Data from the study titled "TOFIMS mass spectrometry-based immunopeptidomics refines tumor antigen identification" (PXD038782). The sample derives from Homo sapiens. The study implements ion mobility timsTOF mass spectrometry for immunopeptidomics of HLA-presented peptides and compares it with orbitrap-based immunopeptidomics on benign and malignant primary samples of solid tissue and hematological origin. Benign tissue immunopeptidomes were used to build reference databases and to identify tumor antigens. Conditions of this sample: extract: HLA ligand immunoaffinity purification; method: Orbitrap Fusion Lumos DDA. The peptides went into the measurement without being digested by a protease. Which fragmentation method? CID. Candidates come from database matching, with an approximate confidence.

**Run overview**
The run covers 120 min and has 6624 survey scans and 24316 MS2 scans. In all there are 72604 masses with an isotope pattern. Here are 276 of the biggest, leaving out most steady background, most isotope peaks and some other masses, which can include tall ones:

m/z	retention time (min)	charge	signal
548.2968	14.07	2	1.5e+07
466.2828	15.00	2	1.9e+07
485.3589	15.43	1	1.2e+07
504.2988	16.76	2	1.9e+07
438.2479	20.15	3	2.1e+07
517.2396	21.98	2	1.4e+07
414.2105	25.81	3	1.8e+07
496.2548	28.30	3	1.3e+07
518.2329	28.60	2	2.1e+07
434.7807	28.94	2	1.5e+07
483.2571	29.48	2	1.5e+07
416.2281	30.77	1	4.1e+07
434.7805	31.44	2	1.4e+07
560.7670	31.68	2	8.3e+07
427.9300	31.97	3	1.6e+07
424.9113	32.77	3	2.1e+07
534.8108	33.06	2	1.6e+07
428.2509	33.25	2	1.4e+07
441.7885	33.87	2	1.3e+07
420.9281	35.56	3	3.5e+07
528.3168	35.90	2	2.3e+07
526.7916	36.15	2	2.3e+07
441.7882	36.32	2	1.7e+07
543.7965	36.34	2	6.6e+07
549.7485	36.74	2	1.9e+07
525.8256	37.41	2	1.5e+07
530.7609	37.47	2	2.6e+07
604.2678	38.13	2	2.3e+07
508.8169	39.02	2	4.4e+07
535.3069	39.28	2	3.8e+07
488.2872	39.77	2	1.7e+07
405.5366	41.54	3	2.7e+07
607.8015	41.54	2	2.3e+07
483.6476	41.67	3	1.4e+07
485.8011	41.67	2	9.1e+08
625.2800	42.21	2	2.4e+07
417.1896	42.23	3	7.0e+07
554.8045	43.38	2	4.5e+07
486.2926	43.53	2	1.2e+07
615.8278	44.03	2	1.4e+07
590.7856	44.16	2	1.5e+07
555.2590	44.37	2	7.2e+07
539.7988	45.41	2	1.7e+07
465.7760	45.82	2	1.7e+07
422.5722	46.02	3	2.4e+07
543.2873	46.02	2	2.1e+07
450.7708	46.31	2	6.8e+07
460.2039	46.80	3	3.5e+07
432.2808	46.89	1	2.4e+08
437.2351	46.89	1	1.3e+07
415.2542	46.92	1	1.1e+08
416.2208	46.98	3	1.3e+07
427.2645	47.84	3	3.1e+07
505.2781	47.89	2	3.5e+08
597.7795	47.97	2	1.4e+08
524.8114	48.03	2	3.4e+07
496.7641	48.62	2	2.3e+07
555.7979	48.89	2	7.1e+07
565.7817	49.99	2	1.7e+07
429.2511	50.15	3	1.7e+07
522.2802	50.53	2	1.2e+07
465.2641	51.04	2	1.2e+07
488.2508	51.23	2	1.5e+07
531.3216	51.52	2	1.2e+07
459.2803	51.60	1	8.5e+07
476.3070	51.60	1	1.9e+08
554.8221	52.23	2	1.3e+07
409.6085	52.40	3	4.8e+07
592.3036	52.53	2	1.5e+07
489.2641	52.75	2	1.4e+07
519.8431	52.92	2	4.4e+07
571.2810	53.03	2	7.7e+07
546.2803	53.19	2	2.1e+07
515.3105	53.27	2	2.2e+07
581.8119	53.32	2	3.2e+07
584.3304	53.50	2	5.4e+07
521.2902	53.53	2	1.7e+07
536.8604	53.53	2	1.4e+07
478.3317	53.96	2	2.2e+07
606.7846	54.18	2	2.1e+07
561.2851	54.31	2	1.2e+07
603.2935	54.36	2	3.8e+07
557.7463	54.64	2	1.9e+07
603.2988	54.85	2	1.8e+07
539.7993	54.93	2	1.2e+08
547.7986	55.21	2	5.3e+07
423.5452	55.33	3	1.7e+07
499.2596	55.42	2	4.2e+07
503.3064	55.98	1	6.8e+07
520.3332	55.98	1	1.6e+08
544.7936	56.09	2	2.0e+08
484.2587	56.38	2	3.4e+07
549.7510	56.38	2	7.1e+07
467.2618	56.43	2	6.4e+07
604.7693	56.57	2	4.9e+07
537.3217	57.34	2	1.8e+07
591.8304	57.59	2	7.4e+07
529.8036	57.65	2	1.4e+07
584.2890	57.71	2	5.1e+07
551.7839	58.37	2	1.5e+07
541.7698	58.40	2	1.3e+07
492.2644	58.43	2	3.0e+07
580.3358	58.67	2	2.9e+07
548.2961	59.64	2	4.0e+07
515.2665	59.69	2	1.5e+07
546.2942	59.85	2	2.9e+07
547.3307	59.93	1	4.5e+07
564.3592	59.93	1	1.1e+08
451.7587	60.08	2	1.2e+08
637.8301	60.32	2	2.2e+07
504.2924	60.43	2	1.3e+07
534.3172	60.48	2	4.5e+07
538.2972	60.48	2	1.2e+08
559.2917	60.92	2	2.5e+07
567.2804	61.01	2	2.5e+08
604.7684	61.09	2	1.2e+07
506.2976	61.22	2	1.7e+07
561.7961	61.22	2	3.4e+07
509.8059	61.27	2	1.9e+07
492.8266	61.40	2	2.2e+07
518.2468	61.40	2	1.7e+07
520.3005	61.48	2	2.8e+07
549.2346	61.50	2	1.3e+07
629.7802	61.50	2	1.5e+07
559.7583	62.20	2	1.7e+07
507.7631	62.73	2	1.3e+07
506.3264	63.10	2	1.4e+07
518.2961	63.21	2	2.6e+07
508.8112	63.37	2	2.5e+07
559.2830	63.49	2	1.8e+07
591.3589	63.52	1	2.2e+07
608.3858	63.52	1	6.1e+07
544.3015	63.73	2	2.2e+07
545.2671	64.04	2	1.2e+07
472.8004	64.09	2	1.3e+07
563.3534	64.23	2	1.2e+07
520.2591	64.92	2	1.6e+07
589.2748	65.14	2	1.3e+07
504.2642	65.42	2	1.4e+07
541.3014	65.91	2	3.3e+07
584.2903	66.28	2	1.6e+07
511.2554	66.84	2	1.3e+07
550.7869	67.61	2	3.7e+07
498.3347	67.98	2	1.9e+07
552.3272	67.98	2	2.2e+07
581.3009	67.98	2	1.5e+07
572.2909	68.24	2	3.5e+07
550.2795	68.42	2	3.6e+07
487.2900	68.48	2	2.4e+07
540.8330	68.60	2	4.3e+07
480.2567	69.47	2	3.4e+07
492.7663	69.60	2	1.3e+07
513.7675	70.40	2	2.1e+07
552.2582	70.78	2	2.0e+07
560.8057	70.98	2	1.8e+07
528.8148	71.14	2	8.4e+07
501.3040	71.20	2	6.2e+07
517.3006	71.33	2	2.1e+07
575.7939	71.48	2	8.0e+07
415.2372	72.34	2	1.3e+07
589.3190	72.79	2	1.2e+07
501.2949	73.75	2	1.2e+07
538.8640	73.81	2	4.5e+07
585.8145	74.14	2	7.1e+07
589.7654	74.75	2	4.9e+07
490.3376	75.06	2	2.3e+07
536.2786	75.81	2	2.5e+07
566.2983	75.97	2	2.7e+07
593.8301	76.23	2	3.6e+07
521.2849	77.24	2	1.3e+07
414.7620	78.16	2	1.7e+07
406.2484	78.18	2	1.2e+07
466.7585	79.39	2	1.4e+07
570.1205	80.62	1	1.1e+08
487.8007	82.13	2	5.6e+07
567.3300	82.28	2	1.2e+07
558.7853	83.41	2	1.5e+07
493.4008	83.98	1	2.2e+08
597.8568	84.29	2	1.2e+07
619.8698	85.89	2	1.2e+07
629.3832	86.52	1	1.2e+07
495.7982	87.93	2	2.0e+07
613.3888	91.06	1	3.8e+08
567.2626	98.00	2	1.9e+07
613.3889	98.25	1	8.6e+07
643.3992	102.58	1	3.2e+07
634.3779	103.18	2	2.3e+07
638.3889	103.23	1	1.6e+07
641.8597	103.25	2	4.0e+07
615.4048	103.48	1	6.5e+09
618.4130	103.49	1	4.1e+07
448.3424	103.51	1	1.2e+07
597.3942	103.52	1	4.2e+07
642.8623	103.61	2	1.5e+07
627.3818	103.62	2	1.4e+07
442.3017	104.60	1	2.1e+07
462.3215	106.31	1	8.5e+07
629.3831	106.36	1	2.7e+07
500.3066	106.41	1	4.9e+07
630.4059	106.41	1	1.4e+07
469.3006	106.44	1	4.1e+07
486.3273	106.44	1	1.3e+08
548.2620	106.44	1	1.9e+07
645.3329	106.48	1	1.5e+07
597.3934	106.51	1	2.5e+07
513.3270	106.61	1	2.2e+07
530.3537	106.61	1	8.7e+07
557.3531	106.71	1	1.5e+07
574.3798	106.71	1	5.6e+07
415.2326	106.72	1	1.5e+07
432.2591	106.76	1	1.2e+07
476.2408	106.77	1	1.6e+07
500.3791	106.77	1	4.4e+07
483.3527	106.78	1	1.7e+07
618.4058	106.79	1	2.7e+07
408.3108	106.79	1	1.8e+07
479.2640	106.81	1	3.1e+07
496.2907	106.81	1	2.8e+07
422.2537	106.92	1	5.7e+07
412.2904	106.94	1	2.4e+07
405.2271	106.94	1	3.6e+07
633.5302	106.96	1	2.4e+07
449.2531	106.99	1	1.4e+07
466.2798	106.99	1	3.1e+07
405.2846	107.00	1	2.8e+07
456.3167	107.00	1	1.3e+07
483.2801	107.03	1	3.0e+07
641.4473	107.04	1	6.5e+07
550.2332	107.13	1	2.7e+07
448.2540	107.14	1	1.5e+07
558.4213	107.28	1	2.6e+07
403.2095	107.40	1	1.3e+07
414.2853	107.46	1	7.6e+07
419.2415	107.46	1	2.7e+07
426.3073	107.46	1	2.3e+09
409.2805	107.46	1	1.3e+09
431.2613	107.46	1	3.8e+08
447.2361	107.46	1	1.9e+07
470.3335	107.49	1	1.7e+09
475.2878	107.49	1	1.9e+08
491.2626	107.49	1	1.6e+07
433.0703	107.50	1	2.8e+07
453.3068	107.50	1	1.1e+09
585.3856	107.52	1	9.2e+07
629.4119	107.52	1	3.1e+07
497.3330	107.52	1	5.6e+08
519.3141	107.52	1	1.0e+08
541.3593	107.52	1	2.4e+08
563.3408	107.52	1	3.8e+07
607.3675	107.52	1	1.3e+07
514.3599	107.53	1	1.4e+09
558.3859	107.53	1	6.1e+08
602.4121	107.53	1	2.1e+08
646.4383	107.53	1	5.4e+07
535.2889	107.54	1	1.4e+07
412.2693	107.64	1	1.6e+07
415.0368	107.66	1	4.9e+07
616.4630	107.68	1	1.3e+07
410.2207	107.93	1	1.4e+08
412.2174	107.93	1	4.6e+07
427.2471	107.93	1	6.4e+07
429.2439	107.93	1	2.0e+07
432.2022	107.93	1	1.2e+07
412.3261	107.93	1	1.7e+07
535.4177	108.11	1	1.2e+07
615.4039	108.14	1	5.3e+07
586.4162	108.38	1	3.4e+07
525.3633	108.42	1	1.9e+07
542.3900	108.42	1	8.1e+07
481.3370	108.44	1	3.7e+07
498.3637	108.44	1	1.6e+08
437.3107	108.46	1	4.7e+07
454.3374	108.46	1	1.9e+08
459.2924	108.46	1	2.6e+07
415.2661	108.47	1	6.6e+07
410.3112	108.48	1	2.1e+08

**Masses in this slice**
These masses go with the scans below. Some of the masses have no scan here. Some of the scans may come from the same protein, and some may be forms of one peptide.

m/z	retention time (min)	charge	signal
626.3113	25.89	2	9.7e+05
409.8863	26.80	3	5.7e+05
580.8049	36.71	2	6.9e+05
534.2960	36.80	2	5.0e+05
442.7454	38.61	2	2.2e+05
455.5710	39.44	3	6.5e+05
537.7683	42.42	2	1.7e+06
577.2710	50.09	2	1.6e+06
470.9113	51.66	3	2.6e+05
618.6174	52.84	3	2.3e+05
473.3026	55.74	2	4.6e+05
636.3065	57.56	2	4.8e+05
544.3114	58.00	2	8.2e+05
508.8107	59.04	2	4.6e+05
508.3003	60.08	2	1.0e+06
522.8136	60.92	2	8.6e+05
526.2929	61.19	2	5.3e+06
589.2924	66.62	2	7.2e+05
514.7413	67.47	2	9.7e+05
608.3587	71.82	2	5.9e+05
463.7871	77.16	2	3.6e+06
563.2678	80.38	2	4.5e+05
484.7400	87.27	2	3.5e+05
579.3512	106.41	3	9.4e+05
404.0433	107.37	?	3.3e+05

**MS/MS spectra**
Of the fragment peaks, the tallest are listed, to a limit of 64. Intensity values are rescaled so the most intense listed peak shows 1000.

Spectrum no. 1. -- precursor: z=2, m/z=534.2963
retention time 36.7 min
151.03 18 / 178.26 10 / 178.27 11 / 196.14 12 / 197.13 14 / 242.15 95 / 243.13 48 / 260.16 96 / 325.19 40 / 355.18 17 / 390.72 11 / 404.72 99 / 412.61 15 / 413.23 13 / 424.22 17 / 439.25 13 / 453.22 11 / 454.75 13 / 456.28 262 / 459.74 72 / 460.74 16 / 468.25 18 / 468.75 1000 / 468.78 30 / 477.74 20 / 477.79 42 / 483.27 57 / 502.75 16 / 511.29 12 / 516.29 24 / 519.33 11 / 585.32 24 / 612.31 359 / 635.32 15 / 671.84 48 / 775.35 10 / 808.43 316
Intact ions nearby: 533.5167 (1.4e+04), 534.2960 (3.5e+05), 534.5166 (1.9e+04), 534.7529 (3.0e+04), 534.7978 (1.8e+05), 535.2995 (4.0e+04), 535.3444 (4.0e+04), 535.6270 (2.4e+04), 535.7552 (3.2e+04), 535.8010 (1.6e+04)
Putative IDs:
1. SPRAAEPVQL 99%
Source protein: Carbonic anhydrase 9 (CA9, Q16790)
Fragment assignments: 260.16 is y2; 456.28 is y4; 585.32 is y5; 483.27 is b5; 612.31 is b6; 355.18 is b7^2+; 808.43 is b8; 404.72 is b8^2+; 468.75 is b9^2+; 242.15 is y2-18; 243.13 is y2-17; 439.25 is y4-17; 459.74 is b9-18^2+; 197.13 is internal PV; 325.19 is internal PVQ

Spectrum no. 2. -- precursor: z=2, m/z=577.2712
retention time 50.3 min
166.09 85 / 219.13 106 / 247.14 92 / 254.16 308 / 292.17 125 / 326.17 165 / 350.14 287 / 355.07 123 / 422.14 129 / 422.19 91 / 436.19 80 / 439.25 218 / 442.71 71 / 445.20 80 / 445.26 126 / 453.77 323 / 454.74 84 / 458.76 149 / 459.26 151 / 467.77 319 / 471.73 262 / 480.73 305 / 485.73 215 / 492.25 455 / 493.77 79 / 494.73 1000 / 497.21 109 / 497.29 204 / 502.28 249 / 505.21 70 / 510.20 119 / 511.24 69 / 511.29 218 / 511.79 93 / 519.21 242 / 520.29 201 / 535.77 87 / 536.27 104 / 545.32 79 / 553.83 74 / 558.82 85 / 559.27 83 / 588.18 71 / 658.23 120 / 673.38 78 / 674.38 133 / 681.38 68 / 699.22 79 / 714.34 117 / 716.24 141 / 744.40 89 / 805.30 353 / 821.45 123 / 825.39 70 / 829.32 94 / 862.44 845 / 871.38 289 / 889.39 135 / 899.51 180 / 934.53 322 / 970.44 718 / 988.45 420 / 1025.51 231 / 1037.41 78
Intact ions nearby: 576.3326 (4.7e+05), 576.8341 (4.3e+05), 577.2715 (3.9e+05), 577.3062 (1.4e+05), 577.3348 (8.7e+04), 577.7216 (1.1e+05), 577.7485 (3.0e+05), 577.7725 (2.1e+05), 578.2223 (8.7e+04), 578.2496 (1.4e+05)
Putative IDs:
1. EYM[Oxidation]AQHLVF 90%
Source protein: Striatin-interacting protein 1 (STRIP1, Q5VSL9)
Fragment assignments: 166.09 is y1; 889.39 is b7; 445.20 is b7^2+; 988.45 is b8; 494.73 is b8^2+; 247.14 is y2-18; 497.29 is y4-18; 422.14 is b3-18; 825.39 is b7-64; 871.38 is b7-18; 436.19 is b7-18^2+; 970.44 is b8-18; 485.73 is b8-18^2+; 510.20 is internal YM[Oxidation]AQ

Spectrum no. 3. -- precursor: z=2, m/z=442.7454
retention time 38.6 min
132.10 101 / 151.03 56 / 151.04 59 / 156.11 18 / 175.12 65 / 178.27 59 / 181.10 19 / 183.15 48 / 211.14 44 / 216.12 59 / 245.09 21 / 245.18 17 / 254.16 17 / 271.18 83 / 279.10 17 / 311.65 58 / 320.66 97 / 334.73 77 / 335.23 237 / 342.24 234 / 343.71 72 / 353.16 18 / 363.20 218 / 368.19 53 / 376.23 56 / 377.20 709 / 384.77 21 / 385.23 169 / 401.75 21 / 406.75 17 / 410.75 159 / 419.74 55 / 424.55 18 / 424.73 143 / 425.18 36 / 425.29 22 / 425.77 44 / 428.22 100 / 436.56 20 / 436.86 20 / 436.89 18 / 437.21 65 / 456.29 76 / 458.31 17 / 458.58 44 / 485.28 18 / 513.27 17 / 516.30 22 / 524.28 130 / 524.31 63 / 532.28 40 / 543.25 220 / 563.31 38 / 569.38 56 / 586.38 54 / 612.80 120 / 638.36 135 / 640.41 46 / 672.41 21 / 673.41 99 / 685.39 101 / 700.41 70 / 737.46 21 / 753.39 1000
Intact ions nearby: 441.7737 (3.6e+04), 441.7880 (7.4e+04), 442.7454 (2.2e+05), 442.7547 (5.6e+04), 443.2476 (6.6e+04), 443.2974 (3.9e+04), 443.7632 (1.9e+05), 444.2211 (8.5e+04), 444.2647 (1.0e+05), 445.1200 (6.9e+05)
Putative IDs:
1. DPRSSPLI 90%
Source protein: AP-2 complex subunit alpha-2 (AP2A2, O94973)
Fragment assignments: 132.10 is y1; 245.18 is y2; 342.24 is y3; 516.30 is y5; 672.41 is y6; 385.23 is y7^2+; 543.25 is b5; 320.66 is b6^2+; 753.39 is b7; 377.20 is b7^2+; 376.23 is y7-18^2+; 311.65 is b6-18^2+; 368.19 is b7-18^2+; 183.15 is internal PL-28; 211.14 is internal PL; 254.16 is internal PR; 428.22 is internal PRSS; 638.36 is internal PRSSPL

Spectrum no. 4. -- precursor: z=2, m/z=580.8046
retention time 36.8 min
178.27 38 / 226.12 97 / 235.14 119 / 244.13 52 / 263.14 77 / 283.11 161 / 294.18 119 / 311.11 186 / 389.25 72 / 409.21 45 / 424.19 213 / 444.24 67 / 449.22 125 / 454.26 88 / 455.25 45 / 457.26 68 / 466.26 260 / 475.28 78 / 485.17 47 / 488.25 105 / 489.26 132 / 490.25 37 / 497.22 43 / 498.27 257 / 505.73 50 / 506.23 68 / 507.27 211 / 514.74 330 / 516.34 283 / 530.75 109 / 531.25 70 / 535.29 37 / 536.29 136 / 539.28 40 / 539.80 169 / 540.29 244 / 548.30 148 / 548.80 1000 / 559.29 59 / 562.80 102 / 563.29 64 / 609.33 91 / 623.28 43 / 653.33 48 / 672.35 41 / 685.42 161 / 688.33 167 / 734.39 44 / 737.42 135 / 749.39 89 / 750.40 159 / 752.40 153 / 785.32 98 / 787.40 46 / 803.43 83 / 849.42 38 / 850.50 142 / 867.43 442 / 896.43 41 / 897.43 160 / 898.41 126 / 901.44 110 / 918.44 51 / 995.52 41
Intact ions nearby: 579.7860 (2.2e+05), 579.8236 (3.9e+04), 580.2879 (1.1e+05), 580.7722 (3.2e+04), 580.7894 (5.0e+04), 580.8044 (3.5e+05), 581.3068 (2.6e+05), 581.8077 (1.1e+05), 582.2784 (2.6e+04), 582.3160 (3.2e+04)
Putative IDs:
1. M[Oxidation]YLKTVDKF 99%
Source protein: Trafficking protein particle complex subunit 2 (TRAPPC2, P0DI81)
Fragment assignments: 294.18 is y2; 409.21 is y3; 609.33 is y5; 737.42 is y6; 850.50 is y7; 311.11 is b2; 424.19 is b3; 653.33 is b5; 752.40 is b6; 867.43 is b7; 995.52 is b8; 498.27 is b8^2+; 734.39 is b6-18; 803.43 is b7-64; 849.42 is b7-18; 489.26 is b8-18^2+; 283.11 is a2; 548.80 is p-64^2+; 444.24 is internal KTVD

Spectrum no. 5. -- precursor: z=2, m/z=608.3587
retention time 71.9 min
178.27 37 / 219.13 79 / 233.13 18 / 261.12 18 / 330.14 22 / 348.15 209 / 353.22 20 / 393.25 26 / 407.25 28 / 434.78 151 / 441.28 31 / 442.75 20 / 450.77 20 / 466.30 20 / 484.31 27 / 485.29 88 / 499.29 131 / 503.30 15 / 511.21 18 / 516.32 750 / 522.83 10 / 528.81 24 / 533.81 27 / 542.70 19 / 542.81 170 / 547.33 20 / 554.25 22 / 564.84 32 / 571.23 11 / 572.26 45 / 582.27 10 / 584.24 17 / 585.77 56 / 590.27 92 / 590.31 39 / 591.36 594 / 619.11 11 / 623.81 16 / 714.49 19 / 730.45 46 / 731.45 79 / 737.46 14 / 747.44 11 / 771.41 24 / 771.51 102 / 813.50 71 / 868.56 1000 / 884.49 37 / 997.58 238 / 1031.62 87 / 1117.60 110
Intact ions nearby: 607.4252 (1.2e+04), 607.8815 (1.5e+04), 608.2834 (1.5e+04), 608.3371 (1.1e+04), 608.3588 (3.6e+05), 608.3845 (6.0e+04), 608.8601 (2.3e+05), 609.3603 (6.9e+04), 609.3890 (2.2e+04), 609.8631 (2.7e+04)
Putative IDs:
1. SPYPGLRLISL 99%
Source protein: Sphingomyelin phosphodiesterase (SMPD1, P17405)
Fragment assignments: 219.13 is y2; 714.49 is y6; 771.51 is y7; 868.56 is y8; 434.78 is y8^2+; 1031.62 is y9; 516.32 is y9^2+; 564.84 is y10^2+; 348.15 is b3; 771.41 is b7; 884.49 is b8; 442.75 is b8^2+; 997.58 is b9; 499.29 is b9^2+; 542.81 is b10^2+; 330.14 is b3-18; 533.81 is b10-18^2+; 233.13 is internal PY-28; 261.12 is internal PY

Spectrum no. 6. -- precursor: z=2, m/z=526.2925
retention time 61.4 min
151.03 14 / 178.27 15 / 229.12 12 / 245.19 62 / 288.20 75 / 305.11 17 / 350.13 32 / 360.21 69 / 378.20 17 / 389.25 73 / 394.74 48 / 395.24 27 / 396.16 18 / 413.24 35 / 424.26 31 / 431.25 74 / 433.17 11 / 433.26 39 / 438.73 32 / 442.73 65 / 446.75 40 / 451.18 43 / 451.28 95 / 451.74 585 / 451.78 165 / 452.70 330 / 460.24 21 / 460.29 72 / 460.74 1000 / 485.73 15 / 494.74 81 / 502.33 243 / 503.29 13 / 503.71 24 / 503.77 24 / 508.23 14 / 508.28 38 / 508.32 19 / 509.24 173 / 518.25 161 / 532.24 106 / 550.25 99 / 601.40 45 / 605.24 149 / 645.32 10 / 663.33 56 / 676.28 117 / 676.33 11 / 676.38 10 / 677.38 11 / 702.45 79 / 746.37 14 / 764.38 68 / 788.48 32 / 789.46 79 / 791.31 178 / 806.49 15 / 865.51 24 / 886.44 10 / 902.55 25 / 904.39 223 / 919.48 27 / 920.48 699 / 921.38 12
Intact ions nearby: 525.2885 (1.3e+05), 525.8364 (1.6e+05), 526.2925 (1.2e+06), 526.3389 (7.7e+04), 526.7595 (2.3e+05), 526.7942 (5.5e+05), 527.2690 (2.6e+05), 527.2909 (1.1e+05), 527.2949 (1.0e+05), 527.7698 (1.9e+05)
Putative IDs:
1. DAYTVLTRI 99%
Source protein: RuvB-like 2 (RUVBL2, Q9Y230)
Fragment assignments: 288.20 is y2; 389.25 is y3; 502.33 is y4; 601.40 is y5; 702.45 is y6; 865.51 is y7; 433.26 is y7^2+; 350.13 is b3; 451.18 is b4; 550.25 is b5; 663.33 is b6; 764.38 is b7; 920.48 is b8; 460.74 is b8^2+; 424.26 is y7-18^2+; 433.17 is b4-18; 532.24 is b5-18; 645.32 is b6-18; 746.37 is b7-18; 451.74 is b8-18^2+

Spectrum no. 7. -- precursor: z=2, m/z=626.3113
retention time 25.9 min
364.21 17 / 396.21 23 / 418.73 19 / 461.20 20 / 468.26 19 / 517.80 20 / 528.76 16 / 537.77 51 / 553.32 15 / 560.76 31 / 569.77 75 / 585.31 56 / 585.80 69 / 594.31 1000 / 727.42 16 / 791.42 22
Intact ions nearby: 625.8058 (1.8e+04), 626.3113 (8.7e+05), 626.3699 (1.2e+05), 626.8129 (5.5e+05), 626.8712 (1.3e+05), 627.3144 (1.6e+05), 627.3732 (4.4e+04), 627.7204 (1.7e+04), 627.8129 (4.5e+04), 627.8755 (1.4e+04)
Putative IDs:
1. APYERRAM[Oxidation]EL 60%
Source protein: Large ribosomal subunit protein eL36 (RPL36, Q9Y3U8), if the peptide is right
Fragment assignments: 791.42 is y6; 396.21 is y6^2+; 461.20 is b4; 560.76 is b9^2+; 727.42 is y6-64; 364.21 is y6-64^2+; 594.31 is p-64^2+

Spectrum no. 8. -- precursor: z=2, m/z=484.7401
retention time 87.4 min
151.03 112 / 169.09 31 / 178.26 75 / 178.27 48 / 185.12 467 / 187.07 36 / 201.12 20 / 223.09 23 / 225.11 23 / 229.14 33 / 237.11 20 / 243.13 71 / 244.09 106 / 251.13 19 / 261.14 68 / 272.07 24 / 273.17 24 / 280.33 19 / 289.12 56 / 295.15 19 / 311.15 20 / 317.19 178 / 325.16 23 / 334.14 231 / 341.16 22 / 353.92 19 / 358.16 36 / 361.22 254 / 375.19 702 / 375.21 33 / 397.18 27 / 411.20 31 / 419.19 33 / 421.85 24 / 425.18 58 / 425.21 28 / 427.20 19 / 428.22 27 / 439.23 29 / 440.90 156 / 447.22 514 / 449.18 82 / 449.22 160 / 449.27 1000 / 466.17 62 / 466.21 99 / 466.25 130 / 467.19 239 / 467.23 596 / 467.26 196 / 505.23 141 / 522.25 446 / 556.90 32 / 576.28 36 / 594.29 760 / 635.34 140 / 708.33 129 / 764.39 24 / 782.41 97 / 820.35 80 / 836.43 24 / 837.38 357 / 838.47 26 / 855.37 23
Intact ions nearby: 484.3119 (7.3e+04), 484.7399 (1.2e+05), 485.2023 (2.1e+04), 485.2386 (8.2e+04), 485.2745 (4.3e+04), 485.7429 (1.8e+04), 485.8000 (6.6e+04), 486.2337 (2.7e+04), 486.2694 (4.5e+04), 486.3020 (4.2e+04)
Putative IDs:
1. DAFLFNEL 99%
Source protein: RuvB-like 2 (RUVBL2, Q9Y230)
Fragment assignments: 261.14 is y2; 375.19 is y3; 522.25 is y4; 635.34 is y5; 782.41 is y6; 187.07 is b2; 334.14 is b3; 447.22 is b4; 594.29 is b5; 708.33 is b6; 837.38 is b7; 243.13 is y2-18; 358.16 is y3-17; 505.23 is y4-17; 764.39 is y6-18; 576.28 is b5-18; 820.35 is b7-17; 244.09 is internal NE

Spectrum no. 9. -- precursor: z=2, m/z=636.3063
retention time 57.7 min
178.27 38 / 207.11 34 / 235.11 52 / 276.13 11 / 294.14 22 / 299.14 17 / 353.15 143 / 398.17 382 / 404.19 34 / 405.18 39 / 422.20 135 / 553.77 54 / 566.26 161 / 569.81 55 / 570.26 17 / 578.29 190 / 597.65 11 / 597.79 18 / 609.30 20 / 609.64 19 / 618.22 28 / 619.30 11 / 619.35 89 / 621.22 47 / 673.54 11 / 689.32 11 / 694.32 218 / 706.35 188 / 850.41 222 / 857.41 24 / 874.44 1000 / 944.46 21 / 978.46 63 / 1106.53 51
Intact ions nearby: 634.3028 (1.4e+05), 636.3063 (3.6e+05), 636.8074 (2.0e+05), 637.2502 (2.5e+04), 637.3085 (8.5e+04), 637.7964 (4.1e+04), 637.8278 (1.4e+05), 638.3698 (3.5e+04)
Putative IDs:
1. AYYPAQGVQQF 99%
Source protein: Eukaryotic translation initiation factor 4 gamma 1 (EIF4G1, Q04637)
Fragment assignments: 294.14 is y2; 422.20 is y3; 578.29 is y5; 706.35 is y6; 874.44 is y8; 235.11 is b2; 398.17 is b3; 566.26 is b5; 694.32 is b6; 850.41 is b8; 978.46 is b9; 1106.53 is b10; 276.13 is y2-18; 404.19 is y3-18; 405.18 is y3-17; 689.32 is y6-17; 857.41 is y8-17; 207.11 is a2

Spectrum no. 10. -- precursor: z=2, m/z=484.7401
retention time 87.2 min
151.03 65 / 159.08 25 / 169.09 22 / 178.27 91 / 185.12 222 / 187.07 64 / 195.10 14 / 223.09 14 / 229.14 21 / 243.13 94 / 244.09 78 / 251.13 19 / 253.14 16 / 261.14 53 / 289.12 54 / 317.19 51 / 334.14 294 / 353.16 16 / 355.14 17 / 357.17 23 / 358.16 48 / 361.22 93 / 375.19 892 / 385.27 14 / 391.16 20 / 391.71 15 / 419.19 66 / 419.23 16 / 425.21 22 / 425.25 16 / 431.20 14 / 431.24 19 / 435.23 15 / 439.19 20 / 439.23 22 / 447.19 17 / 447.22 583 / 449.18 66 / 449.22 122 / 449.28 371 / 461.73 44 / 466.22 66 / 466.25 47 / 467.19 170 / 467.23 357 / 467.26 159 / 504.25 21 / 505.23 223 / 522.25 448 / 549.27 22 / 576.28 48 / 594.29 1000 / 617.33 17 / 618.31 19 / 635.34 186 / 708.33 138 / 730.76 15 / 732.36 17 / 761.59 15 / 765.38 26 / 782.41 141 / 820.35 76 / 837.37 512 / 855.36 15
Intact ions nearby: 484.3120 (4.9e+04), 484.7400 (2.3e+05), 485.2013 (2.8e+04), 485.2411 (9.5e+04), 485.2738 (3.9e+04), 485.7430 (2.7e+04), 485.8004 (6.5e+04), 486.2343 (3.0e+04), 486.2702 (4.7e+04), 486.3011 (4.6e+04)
Same precursor as scan 8 and at about the same time. The peaks in common include scan 8's b5, b6, b7, y2, y3, y4, y5 and y6.
Putative IDs:
1. DAFLFNEL 99%
Source protein: RuvB-like 2 (RUVBL2, Q9Y230)
Fragment assignments: 261.14 is y2; 375.19 is y3; 522.25 is y4; 635.34 is y5; 782.41 is y6; 187.07 is b2; 334.14 is b3; 447.22 is b4; 594.29 is b5; 708.33 is b6; 837.37 is b7; 243.13 is y2-18; 357.17 is y3-18; 358.16 is y3-17; 504.25 is y4-18; 505.23 is y4-17; 617.33 is y5-18; 618.31 is y5-17; 765.38 is y6-17; 576.28 is b5-18; 820.35 is b7-17; 159.08 is a2; 419.23 is a4; 244.09 is internal NE; 391.16 is internal FNE

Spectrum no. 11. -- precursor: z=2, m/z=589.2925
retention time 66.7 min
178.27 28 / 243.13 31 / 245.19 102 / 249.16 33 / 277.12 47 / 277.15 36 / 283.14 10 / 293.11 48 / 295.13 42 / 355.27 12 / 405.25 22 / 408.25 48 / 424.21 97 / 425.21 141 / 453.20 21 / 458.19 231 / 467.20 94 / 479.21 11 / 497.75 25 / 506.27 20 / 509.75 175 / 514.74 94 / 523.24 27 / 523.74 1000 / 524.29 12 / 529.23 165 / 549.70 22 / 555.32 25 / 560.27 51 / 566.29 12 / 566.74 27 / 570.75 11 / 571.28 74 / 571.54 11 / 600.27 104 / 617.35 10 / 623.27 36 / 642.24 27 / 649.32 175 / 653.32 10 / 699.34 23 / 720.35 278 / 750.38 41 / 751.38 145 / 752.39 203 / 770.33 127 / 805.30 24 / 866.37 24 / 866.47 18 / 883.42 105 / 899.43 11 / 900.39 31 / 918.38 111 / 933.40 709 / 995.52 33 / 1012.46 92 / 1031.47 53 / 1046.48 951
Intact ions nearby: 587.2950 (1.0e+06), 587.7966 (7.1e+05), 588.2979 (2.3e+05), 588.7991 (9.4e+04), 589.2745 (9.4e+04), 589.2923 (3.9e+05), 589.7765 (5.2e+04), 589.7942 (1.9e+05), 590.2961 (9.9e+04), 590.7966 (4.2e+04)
Putative IDs:
1. KYDTDFYIL 98%
Source protein: Aspartate--tRNA ligase, cytoplasmic (DARS1, P14868)
Fragment assignments: 245.19 is y2; 408.25 is y3; 555.32 is y4; 623.27 is b5; 770.33 is b6; 933.40 is b7; 467.20 is b7^2+; 1046.48 is b8; 523.74 is b8^2+; 1031.47 is y8-18; 514.74 is b8-18^2+; 249.16 is internal YI-28; 277.15 is internal YI
Probably co-isolated: VYSEVAAYEF, charge 2, m/z 589.27; its peaks: 295.13 is y2; 458.19 is y3; 479.21 is b4; 529.23 is y4; 600.27 is y5; 649.32 is b6; 699.34 is y6; 720.35 is b7; 883.42 is b8; 1012.46 is b9

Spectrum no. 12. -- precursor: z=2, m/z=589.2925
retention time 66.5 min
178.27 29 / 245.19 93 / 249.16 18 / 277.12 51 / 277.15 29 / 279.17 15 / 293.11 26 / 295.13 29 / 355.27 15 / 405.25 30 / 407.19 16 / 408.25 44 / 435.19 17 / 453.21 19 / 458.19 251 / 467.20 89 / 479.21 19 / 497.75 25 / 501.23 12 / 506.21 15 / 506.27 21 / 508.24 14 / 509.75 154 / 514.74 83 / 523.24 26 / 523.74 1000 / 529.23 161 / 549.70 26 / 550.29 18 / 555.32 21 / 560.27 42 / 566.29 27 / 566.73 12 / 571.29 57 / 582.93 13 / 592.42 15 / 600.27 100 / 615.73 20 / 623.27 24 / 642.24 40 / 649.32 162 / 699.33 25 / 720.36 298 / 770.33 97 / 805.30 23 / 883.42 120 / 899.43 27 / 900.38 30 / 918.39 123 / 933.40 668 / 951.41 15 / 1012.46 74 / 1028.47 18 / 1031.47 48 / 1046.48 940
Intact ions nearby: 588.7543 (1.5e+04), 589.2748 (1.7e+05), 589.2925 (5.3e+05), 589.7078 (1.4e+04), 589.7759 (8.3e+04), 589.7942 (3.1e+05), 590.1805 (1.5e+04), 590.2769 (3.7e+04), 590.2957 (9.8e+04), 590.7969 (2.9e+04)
The same precursor as scan 11 and at about the same time. The peaks in common include that scan's b6, b7, b7^2+, b8, b8^2+, y2, y3 and y4.
Putative IDs:
1. KYDTDFYIL 99%
Source protein: Aspartate--tRNA ligase, cytoplasmic (DARS1, P14868)
Fragment assignments: 245.19 is y2; 408.25 is y3; 555.32 is y4; 407.19 is b3; 508.24 is b4; 623.27 is b5; 770.33 is b6; 933.40 is b7; 467.20 is b7^2+; 1046.48 is b8; 523.74 is b8^2+; 1031.47 is y8-18; 1028.47 is b8-18; 514.74 is b8-18^2+; 249.16 is internal YI-28; 277.15 is internal YI
Probably co-isolated: VYSEVAAYEF, charge 2, m/z 589.27; its peaks: 295.13 is y2; 458.19 is y3; 479.21 is b4; 529.23 is y4; 600.27 is y5; 649.32 is b6; 699.33 is y6; 720.36 is b7; 883.42 is b8; 1012.46 is b9

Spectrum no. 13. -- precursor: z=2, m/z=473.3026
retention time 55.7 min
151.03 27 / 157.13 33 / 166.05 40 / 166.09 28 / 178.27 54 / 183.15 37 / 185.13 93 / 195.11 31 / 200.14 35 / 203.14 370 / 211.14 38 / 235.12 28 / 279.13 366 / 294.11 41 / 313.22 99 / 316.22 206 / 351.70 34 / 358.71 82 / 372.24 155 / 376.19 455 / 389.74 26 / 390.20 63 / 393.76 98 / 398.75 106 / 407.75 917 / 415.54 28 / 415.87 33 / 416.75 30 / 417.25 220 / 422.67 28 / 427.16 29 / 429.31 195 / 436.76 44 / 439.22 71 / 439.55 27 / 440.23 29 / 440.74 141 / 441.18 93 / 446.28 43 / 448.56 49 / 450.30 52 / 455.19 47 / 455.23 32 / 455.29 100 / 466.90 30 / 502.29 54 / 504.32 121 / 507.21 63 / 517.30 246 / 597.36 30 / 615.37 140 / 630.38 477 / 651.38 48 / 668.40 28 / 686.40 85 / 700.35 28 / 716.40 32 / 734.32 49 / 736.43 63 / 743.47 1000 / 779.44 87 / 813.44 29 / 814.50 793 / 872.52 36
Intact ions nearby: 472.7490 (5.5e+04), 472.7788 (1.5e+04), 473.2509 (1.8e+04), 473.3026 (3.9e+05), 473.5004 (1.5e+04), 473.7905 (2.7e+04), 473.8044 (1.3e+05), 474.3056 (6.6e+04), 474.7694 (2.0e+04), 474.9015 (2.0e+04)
Putative IDs:
1. KTSSIIIAL 85%
Source protein: Anthrax toxin receptor 2 (ANTXR2, P58335)
Fragment assignments: 203.14 is y2; 316.22 is y3; 429.31 is y4; 517.30 is b5; 630.38 is b6; 743.47 is b7; 372.24 is b7^2+; 814.50 is b8; 407.75 is b8^2+; 185.13 is y2-18; 398.75 is b8-18^2+

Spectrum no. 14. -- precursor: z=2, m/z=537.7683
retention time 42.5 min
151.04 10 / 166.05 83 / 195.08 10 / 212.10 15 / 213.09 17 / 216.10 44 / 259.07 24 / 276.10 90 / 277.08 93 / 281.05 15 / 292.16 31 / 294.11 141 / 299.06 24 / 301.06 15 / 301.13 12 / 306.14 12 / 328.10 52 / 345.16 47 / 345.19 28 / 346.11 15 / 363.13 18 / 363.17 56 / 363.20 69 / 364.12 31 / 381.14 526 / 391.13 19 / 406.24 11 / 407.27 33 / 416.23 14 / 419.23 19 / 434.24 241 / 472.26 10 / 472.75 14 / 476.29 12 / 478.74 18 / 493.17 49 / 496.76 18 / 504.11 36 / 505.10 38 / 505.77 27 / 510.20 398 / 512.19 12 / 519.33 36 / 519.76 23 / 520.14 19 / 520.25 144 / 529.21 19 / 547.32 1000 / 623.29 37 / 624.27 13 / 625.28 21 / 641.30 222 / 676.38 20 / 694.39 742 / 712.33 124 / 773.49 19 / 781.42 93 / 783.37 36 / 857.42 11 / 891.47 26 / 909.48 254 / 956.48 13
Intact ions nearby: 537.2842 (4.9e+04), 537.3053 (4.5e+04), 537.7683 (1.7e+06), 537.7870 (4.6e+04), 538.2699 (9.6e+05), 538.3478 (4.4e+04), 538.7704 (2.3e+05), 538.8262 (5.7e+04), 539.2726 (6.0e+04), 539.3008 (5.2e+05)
Putative IDs:
1. KYAALFSQM[Oxidation] 99%
Source protein: Protein Smaug homolog 1 (SAMD4A, Q9UPU9) (or a close relative)
Fragment assignments: 166.05 is y1; 294.11 is y2; 381.14 is y3; 641.30 is y5; 712.33 is y6; 783.37 is y7; 292.16 is b2; 363.20 is b3; 434.24 is b4; 547.32 is b5; 694.39 is b6; 781.42 is b7; 909.48 is b8; 276.10 is y2-18; 277.08 is y2-17; 363.13 is y3-18; 364.12 is y3-17; 510.20 is y4-18; 623.29 is y5-18; 624.27 is y5-17; 345.19 is b3-18; 416.23 is b4-18; 676.38 is b6-18; 891.47 is b8-18; 406.24 is a4; 519.33 is a5; 505.77 is p-64^2+; 216.10 is internal SQ; 306.14 is internal YAA; 345.16 is internal FSQ-18; 363.17 is internal FSQ; 419.23 is internal YAAL

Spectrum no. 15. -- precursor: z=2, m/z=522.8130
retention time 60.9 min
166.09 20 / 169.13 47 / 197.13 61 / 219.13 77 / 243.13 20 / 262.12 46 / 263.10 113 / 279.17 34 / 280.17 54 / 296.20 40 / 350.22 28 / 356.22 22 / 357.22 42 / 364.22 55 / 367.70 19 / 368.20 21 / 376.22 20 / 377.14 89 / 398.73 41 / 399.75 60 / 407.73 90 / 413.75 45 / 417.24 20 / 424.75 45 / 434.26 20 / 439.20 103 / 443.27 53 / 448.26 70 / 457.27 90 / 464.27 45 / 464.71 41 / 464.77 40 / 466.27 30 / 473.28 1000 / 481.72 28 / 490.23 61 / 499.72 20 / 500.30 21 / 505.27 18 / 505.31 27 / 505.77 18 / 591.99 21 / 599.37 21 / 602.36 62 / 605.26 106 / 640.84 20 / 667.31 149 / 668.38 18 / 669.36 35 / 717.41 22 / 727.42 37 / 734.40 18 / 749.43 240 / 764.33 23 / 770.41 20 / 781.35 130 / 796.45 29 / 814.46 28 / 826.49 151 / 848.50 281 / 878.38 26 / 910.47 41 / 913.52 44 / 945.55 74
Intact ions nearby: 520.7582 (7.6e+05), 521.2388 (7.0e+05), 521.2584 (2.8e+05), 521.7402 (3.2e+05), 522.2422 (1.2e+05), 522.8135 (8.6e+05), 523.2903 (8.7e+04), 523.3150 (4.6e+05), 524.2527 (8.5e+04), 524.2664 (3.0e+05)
Putative IDs:
1. VPVFRNLSL 99%
Source protein: Major facilitator superfamily domain-containing protein 12 (MFSD12, Q6NUT3)
Fragment assignments: 219.13 is y2; 602.36 is y5; 749.43 is y6; 848.50 is y7; 424.75 is y7^2+; 945.55 is y8; 473.28 is y8^2+; 197.13 is b2; 296.20 is b3; 443.27 is b4; 599.37 is b5; 826.49 is b7; 413.75 is b7^2+; 913.52 is b8; 457.27 is b8^2+; 464.27 is y8-18^2+; 464.77 is y8-17^2+; 448.26 is b8-18^2+; 169.13 is a2; 727.42 is internal PVFRNL

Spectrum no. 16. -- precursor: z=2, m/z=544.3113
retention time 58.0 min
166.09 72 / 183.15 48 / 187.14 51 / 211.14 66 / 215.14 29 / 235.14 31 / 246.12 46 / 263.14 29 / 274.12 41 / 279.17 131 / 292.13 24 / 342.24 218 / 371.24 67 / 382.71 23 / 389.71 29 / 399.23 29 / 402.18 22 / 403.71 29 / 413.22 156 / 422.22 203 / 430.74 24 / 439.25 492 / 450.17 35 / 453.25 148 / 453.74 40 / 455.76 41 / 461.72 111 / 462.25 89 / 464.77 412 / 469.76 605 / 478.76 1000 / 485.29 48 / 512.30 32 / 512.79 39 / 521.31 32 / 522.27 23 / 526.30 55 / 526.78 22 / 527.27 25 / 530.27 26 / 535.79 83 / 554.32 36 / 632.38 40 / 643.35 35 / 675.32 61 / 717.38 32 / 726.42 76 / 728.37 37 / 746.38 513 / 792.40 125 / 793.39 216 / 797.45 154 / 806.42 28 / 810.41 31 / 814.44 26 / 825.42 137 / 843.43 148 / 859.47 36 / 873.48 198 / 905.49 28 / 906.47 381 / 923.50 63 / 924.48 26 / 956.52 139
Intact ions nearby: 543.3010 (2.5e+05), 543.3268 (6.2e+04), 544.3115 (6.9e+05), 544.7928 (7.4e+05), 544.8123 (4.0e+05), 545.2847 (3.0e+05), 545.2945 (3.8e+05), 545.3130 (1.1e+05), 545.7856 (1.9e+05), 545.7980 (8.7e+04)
Putative IDs:
1. TIRYPDPLI 99%
Source protein: Small ribosomal subunit protein eS4, X isoform (RPS4X, P62701) (or a close relative)
Fragment assignments: 342.24 is y3; 554.32 is y5; 717.38 is y6; 873.48 is y7; 215.14 is b2; 371.24 is b3; 746.38 is b6; 843.43 is b7; 422.22 is b7^2+; 956.52 is b8; 478.76 is b8^2+; 728.37 is b6-18; 825.42 is b7-18; 413.22 is b7-18^2+; 469.76 is b8-18^2+; 187.14 is a2; 183.15 is internal PL-28; 211.14 is internal PL
Probably co-isolated: QYAGKYVLF, charge 2, m/z 544.79; its peaks: 166.09 is y1; 279.17 is y2; 292.13 is b2; 726.42 is y6; 797.45 is y7; 810.41 is b7; 923.50 is b8

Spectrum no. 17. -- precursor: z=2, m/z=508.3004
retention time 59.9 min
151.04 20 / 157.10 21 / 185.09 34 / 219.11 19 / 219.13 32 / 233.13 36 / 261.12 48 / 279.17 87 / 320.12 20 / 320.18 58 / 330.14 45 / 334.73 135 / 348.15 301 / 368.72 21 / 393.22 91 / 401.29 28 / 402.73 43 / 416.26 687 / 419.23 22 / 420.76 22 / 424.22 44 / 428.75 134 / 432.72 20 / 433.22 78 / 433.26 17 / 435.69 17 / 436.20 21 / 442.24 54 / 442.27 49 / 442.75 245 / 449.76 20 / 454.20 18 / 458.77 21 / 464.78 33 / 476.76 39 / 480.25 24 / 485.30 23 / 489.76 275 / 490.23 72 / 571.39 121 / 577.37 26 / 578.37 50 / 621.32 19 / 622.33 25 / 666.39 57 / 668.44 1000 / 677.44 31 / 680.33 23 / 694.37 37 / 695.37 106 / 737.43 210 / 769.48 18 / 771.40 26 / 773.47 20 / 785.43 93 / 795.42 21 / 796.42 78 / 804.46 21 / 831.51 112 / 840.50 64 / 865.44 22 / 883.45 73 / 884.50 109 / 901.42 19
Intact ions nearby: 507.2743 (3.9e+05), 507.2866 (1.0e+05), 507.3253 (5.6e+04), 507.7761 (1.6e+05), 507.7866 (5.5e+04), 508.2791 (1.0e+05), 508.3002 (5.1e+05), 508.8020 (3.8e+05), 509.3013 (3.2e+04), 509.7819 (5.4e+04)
Compared with scan 5, this peptide measures about 200.12 Da lighter. Shared peaks include that scan's b3, b8 and b8^2+. Moved by the same mass, divided by the ion's charge: scan 5's y7 to 571.39 (y5 here), y8 to 668.44 (y6 here), y8^2+ to 334.73 (y6^2+ here), y9 to 831.51 (y7 here), y9^2+ to 416.26 (y7^2+ here).
Putative IDs:
1. SPYPGLRLI 99%
Source protein: Sphingomyelin phosphodiesterase (SMPD1, P17405)
Fragment assignments: 401.29 is y3; 571.39 is y5; 668.44 is y6; 334.73 is y6^2+; 831.51 is y7; 416.26 is y7^2+; 464.78 is y8^2+; 185.09 is b2; 348.15 is b3; 884.50 is b8; 442.75 is b8^2+; 330.14 is b3-18; 157.10 is a2; 233.13 is internal PY-28; 261.12 is internal PY

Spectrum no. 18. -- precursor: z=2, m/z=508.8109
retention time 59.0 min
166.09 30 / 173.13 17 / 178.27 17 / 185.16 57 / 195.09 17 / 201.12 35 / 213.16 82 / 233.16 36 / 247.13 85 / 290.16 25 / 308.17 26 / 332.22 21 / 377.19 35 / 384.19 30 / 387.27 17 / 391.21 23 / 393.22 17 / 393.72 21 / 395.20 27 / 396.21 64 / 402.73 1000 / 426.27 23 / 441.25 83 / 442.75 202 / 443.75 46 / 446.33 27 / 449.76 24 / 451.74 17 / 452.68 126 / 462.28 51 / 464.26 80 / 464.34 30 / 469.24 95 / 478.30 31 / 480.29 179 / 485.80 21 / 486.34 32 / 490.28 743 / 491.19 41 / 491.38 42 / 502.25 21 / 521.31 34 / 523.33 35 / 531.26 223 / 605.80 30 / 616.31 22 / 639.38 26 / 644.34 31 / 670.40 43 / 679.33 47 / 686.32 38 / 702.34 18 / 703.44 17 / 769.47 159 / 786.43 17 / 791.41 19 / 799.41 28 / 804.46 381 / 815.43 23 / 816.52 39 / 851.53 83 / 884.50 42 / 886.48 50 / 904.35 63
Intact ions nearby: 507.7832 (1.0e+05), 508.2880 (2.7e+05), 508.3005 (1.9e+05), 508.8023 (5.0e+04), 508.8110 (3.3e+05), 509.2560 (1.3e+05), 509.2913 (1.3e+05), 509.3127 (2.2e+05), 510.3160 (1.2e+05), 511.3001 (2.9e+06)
Putative IDs:
1. VLPSVLNKF 90%
Source protein: Mini-chromosome maintenance complex-binding protein (MCMBP, Q9BTE3)
Fragment assignments: 166.09 is y1; 521.31 is y4; 804.46 is y7; 402.73 is y7^2+; 213.16 is b2; 851.53 is b8; 426.27 is b8^2+; 393.72 is y7-18^2+; 478.30 is b5-18; 185.16 is a2; 639.38 is internal PSVLNK

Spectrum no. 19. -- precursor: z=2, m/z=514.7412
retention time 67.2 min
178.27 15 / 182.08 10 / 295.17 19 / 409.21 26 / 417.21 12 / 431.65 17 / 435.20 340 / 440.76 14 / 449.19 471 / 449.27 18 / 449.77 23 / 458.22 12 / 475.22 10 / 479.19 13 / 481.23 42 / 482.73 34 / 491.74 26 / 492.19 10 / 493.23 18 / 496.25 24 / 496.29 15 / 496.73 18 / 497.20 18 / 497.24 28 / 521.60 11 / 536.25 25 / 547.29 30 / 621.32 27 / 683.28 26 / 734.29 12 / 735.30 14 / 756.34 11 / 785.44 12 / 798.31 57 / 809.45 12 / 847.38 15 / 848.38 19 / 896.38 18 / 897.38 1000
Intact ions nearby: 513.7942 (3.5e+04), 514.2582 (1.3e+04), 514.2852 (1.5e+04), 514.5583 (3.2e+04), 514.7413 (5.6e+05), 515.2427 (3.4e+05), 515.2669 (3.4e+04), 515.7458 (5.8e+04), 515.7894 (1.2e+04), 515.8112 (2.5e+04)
Putative IDs:
1. YPAGFM[Oxidation]DVI 98%
Source protein: Small ribosomal subunit protein eS4, X isoform (RPS4X, P62701) (or a close relative)
Fragment assignments: 493.23 is y4; 536.25 is b5; 683.28 is b6; 798.31 is b7; 897.38 is b8; 475.22 is y4-18

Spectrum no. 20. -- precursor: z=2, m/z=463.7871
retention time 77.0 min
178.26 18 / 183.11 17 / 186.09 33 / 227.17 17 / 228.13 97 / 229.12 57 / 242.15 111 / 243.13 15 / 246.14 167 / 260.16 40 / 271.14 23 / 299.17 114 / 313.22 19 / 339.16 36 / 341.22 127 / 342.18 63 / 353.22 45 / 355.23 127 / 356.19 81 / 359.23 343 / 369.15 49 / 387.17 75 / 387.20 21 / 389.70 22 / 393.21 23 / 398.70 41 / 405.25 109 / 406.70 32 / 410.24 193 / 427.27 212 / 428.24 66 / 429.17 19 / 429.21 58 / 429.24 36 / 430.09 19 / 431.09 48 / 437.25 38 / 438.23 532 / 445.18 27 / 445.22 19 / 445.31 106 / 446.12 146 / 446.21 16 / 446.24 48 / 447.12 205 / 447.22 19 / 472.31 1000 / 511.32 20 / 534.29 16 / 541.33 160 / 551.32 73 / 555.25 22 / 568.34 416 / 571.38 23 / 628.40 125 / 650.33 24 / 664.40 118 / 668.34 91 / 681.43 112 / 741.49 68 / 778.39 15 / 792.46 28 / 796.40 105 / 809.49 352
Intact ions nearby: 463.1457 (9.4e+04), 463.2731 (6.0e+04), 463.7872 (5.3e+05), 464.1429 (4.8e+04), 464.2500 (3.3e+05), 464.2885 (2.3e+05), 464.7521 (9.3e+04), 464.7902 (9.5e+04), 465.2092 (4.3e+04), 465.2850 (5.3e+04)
Putative IDs:
1. NALGVILQV 99%
Source protein: Superkiller complex protein 2 (SKIC2, Q15477)
Fragment assignments: 246.14 is y2; 359.23 is y3; 472.31 is y4; 571.38 is y5; 628.40 is y6; 741.49 is y7; 186.09 is b2; 299.17 is b3; 356.19 is b4; 568.34 is b6; 681.43 is b7; 809.49 is b8; 228.13 is y2-18; 229.12 is y2-17; 341.22 is y3-18; 339.16 is b4-17; 437.25 is b5-18; 438.23 is b5-17; 551.32 is b6-17; 664.40 is b7-17; 792.46 is b8-17; 227.17 is internal IL; 242.15 is internal LQ; 355.23 is internal ILQ

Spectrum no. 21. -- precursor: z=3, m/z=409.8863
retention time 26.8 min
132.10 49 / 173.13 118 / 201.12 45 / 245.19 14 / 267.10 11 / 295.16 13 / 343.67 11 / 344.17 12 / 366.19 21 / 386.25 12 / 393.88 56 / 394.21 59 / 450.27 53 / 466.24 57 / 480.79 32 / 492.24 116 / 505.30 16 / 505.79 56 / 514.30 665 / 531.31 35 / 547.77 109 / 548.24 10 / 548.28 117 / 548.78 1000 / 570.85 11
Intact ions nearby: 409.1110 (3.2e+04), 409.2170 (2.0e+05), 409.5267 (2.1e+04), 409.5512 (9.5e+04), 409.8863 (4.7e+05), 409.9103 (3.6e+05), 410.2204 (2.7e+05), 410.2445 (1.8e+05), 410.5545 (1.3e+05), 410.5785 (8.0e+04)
Putative IDs:
1. RPDDRSQGAII 60%
Source protein: Eukaryotic translation initiation factor 4 gamma 1 (EIF4G1, Q04637), if the peptide is right
Fragment assignments: 132.10 is y1; 245.19 is y2; 492.24 is b9^2+; 548.78 is b10^2+

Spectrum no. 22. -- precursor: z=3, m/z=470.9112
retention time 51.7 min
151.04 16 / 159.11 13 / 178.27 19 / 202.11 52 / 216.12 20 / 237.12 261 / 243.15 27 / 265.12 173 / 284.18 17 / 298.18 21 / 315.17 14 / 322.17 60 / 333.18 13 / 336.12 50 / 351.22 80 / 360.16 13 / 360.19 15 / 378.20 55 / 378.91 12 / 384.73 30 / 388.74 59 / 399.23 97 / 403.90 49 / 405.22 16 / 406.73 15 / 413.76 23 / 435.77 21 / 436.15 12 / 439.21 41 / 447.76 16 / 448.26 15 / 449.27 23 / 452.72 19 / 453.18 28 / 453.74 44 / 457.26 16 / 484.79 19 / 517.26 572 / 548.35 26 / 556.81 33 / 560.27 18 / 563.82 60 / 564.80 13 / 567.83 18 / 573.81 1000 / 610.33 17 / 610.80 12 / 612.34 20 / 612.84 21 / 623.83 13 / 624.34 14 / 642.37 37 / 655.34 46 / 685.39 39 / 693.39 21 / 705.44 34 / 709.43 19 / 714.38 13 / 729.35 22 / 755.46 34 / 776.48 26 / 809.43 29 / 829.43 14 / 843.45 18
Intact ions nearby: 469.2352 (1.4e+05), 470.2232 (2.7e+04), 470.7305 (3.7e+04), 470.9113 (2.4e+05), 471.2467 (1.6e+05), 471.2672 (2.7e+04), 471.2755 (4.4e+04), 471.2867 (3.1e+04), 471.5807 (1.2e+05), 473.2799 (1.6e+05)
Putative IDs:
1. TYLPQVSHYRF 80%
Source protein: Exocyst complex component 6B (EXOC6B, Q9Y2D4), if the peptide is right
Fragment assignments: 517.26 is y8^2+; 573.81 is y9^2+; 655.34 is y10^2+; 265.12 is b2; 378.20 is b3; 564.80 is y9-18^2+; 360.19 is b3-18; 237.12 is a2; 315.17 is internal QVS

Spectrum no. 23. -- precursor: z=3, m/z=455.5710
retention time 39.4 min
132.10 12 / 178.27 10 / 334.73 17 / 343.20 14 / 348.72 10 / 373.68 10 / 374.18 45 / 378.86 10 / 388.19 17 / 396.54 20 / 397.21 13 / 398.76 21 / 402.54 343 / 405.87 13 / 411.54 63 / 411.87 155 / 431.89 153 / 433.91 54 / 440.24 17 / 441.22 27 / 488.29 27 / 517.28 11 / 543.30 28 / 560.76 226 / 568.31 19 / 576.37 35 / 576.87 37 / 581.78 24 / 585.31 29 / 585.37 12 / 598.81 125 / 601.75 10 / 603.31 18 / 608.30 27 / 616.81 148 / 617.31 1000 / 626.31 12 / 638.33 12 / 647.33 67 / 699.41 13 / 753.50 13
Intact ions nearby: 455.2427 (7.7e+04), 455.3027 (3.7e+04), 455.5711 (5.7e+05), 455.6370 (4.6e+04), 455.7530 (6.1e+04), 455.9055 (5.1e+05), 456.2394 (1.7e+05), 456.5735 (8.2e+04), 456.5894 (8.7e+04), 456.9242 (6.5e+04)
Putative IDs:
1. APYERRAM[Oxidation]ELL 99%
Source protein: Large ribosomal subunit protein eL36 (RPL36, Q9Y3U8)
Fragment assignments: 132.10 is y1; 517.28 is y8^2+; 598.81 is y9^2+; 647.33 is y10^2+; 431.89 is y10^3+; 617.31 is b5; 560.76 is b9^2+; 638.33 is y10-18^2+; 608.30 is b10-18^2+

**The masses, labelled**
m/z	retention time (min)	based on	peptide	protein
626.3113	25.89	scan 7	APYERRAM[Oxidation]EL (uncertain)	RPL36, if the peptide is right
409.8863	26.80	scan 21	RPDDRSQGAII (uncertain)	EIF4G1, if the peptide is right
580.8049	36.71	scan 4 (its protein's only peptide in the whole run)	M[Oxidation]YLKTVDKF	TRAPPC2 (rests on one peptide)
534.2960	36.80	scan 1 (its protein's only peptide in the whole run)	SPRAAEPVQL	CA9 (rests on one peptide)
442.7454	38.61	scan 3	DPRSSPLI	AP2A2
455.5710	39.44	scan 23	APYERRAM[Oxidation]ELL	RPL36
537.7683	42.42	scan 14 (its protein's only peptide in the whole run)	KYAALFSQM[Oxidation]	SAMD4A (or a close relative) (rests on one peptide)
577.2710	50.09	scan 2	EYM[Oxidation]AQHLVF	STRIP1
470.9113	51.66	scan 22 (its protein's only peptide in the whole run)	TYLPQVSHYRF (uncertain)	EXOC6B, if the peptide is right (rests on one peptide)
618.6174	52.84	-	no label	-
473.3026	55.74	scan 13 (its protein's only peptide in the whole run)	KTSSIIIAL	ANTXR2 (rests on one peptide)
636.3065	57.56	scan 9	AYYPAQGVQQF	EIF4G1
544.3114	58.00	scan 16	TIRYPDPLI	RPS4X (or a close relative)
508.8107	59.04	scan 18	VLPSVLNKF	MCMBP
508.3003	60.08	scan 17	SPYPGLRLI	SMPD1
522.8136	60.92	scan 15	VPVFRNLSL	MFSD12
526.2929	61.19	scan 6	DAYTVLTRI	RUVBL2
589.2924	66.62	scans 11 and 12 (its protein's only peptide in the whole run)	KYDTDFYIL	DARS1 (rests on one peptide)
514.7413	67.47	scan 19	YPAGFM[Oxidation]DVI	RPS4X (or a close relative)
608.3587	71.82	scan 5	SPYPGLRLISL	SMPD1
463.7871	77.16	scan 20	NALGVILQV	SKIC2
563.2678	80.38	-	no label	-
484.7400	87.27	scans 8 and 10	DAFLFNEL	RUVBL2
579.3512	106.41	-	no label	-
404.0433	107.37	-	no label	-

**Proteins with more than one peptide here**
- Scans 5 and 17: 2 peptides of Sphingomyelin phosphodiesterase (SMPD1, P17405). These scans cover residues 372-382 of its 631 residues.
- Scans 6, 8 and 10: 2 peptides of RuvB-like 2 (RUVBL2, Q9Y230). These scans cover residues 385-393 and 448-455 of its 463 residues.
- Scans 16 and 19: 2 peptides of Small ribosomal subunit protein eS4, X isoform (RPS4X, P62701). These scans cover residues 82-90 and 146-154 of its 263 residues. Each could also come from a close relative.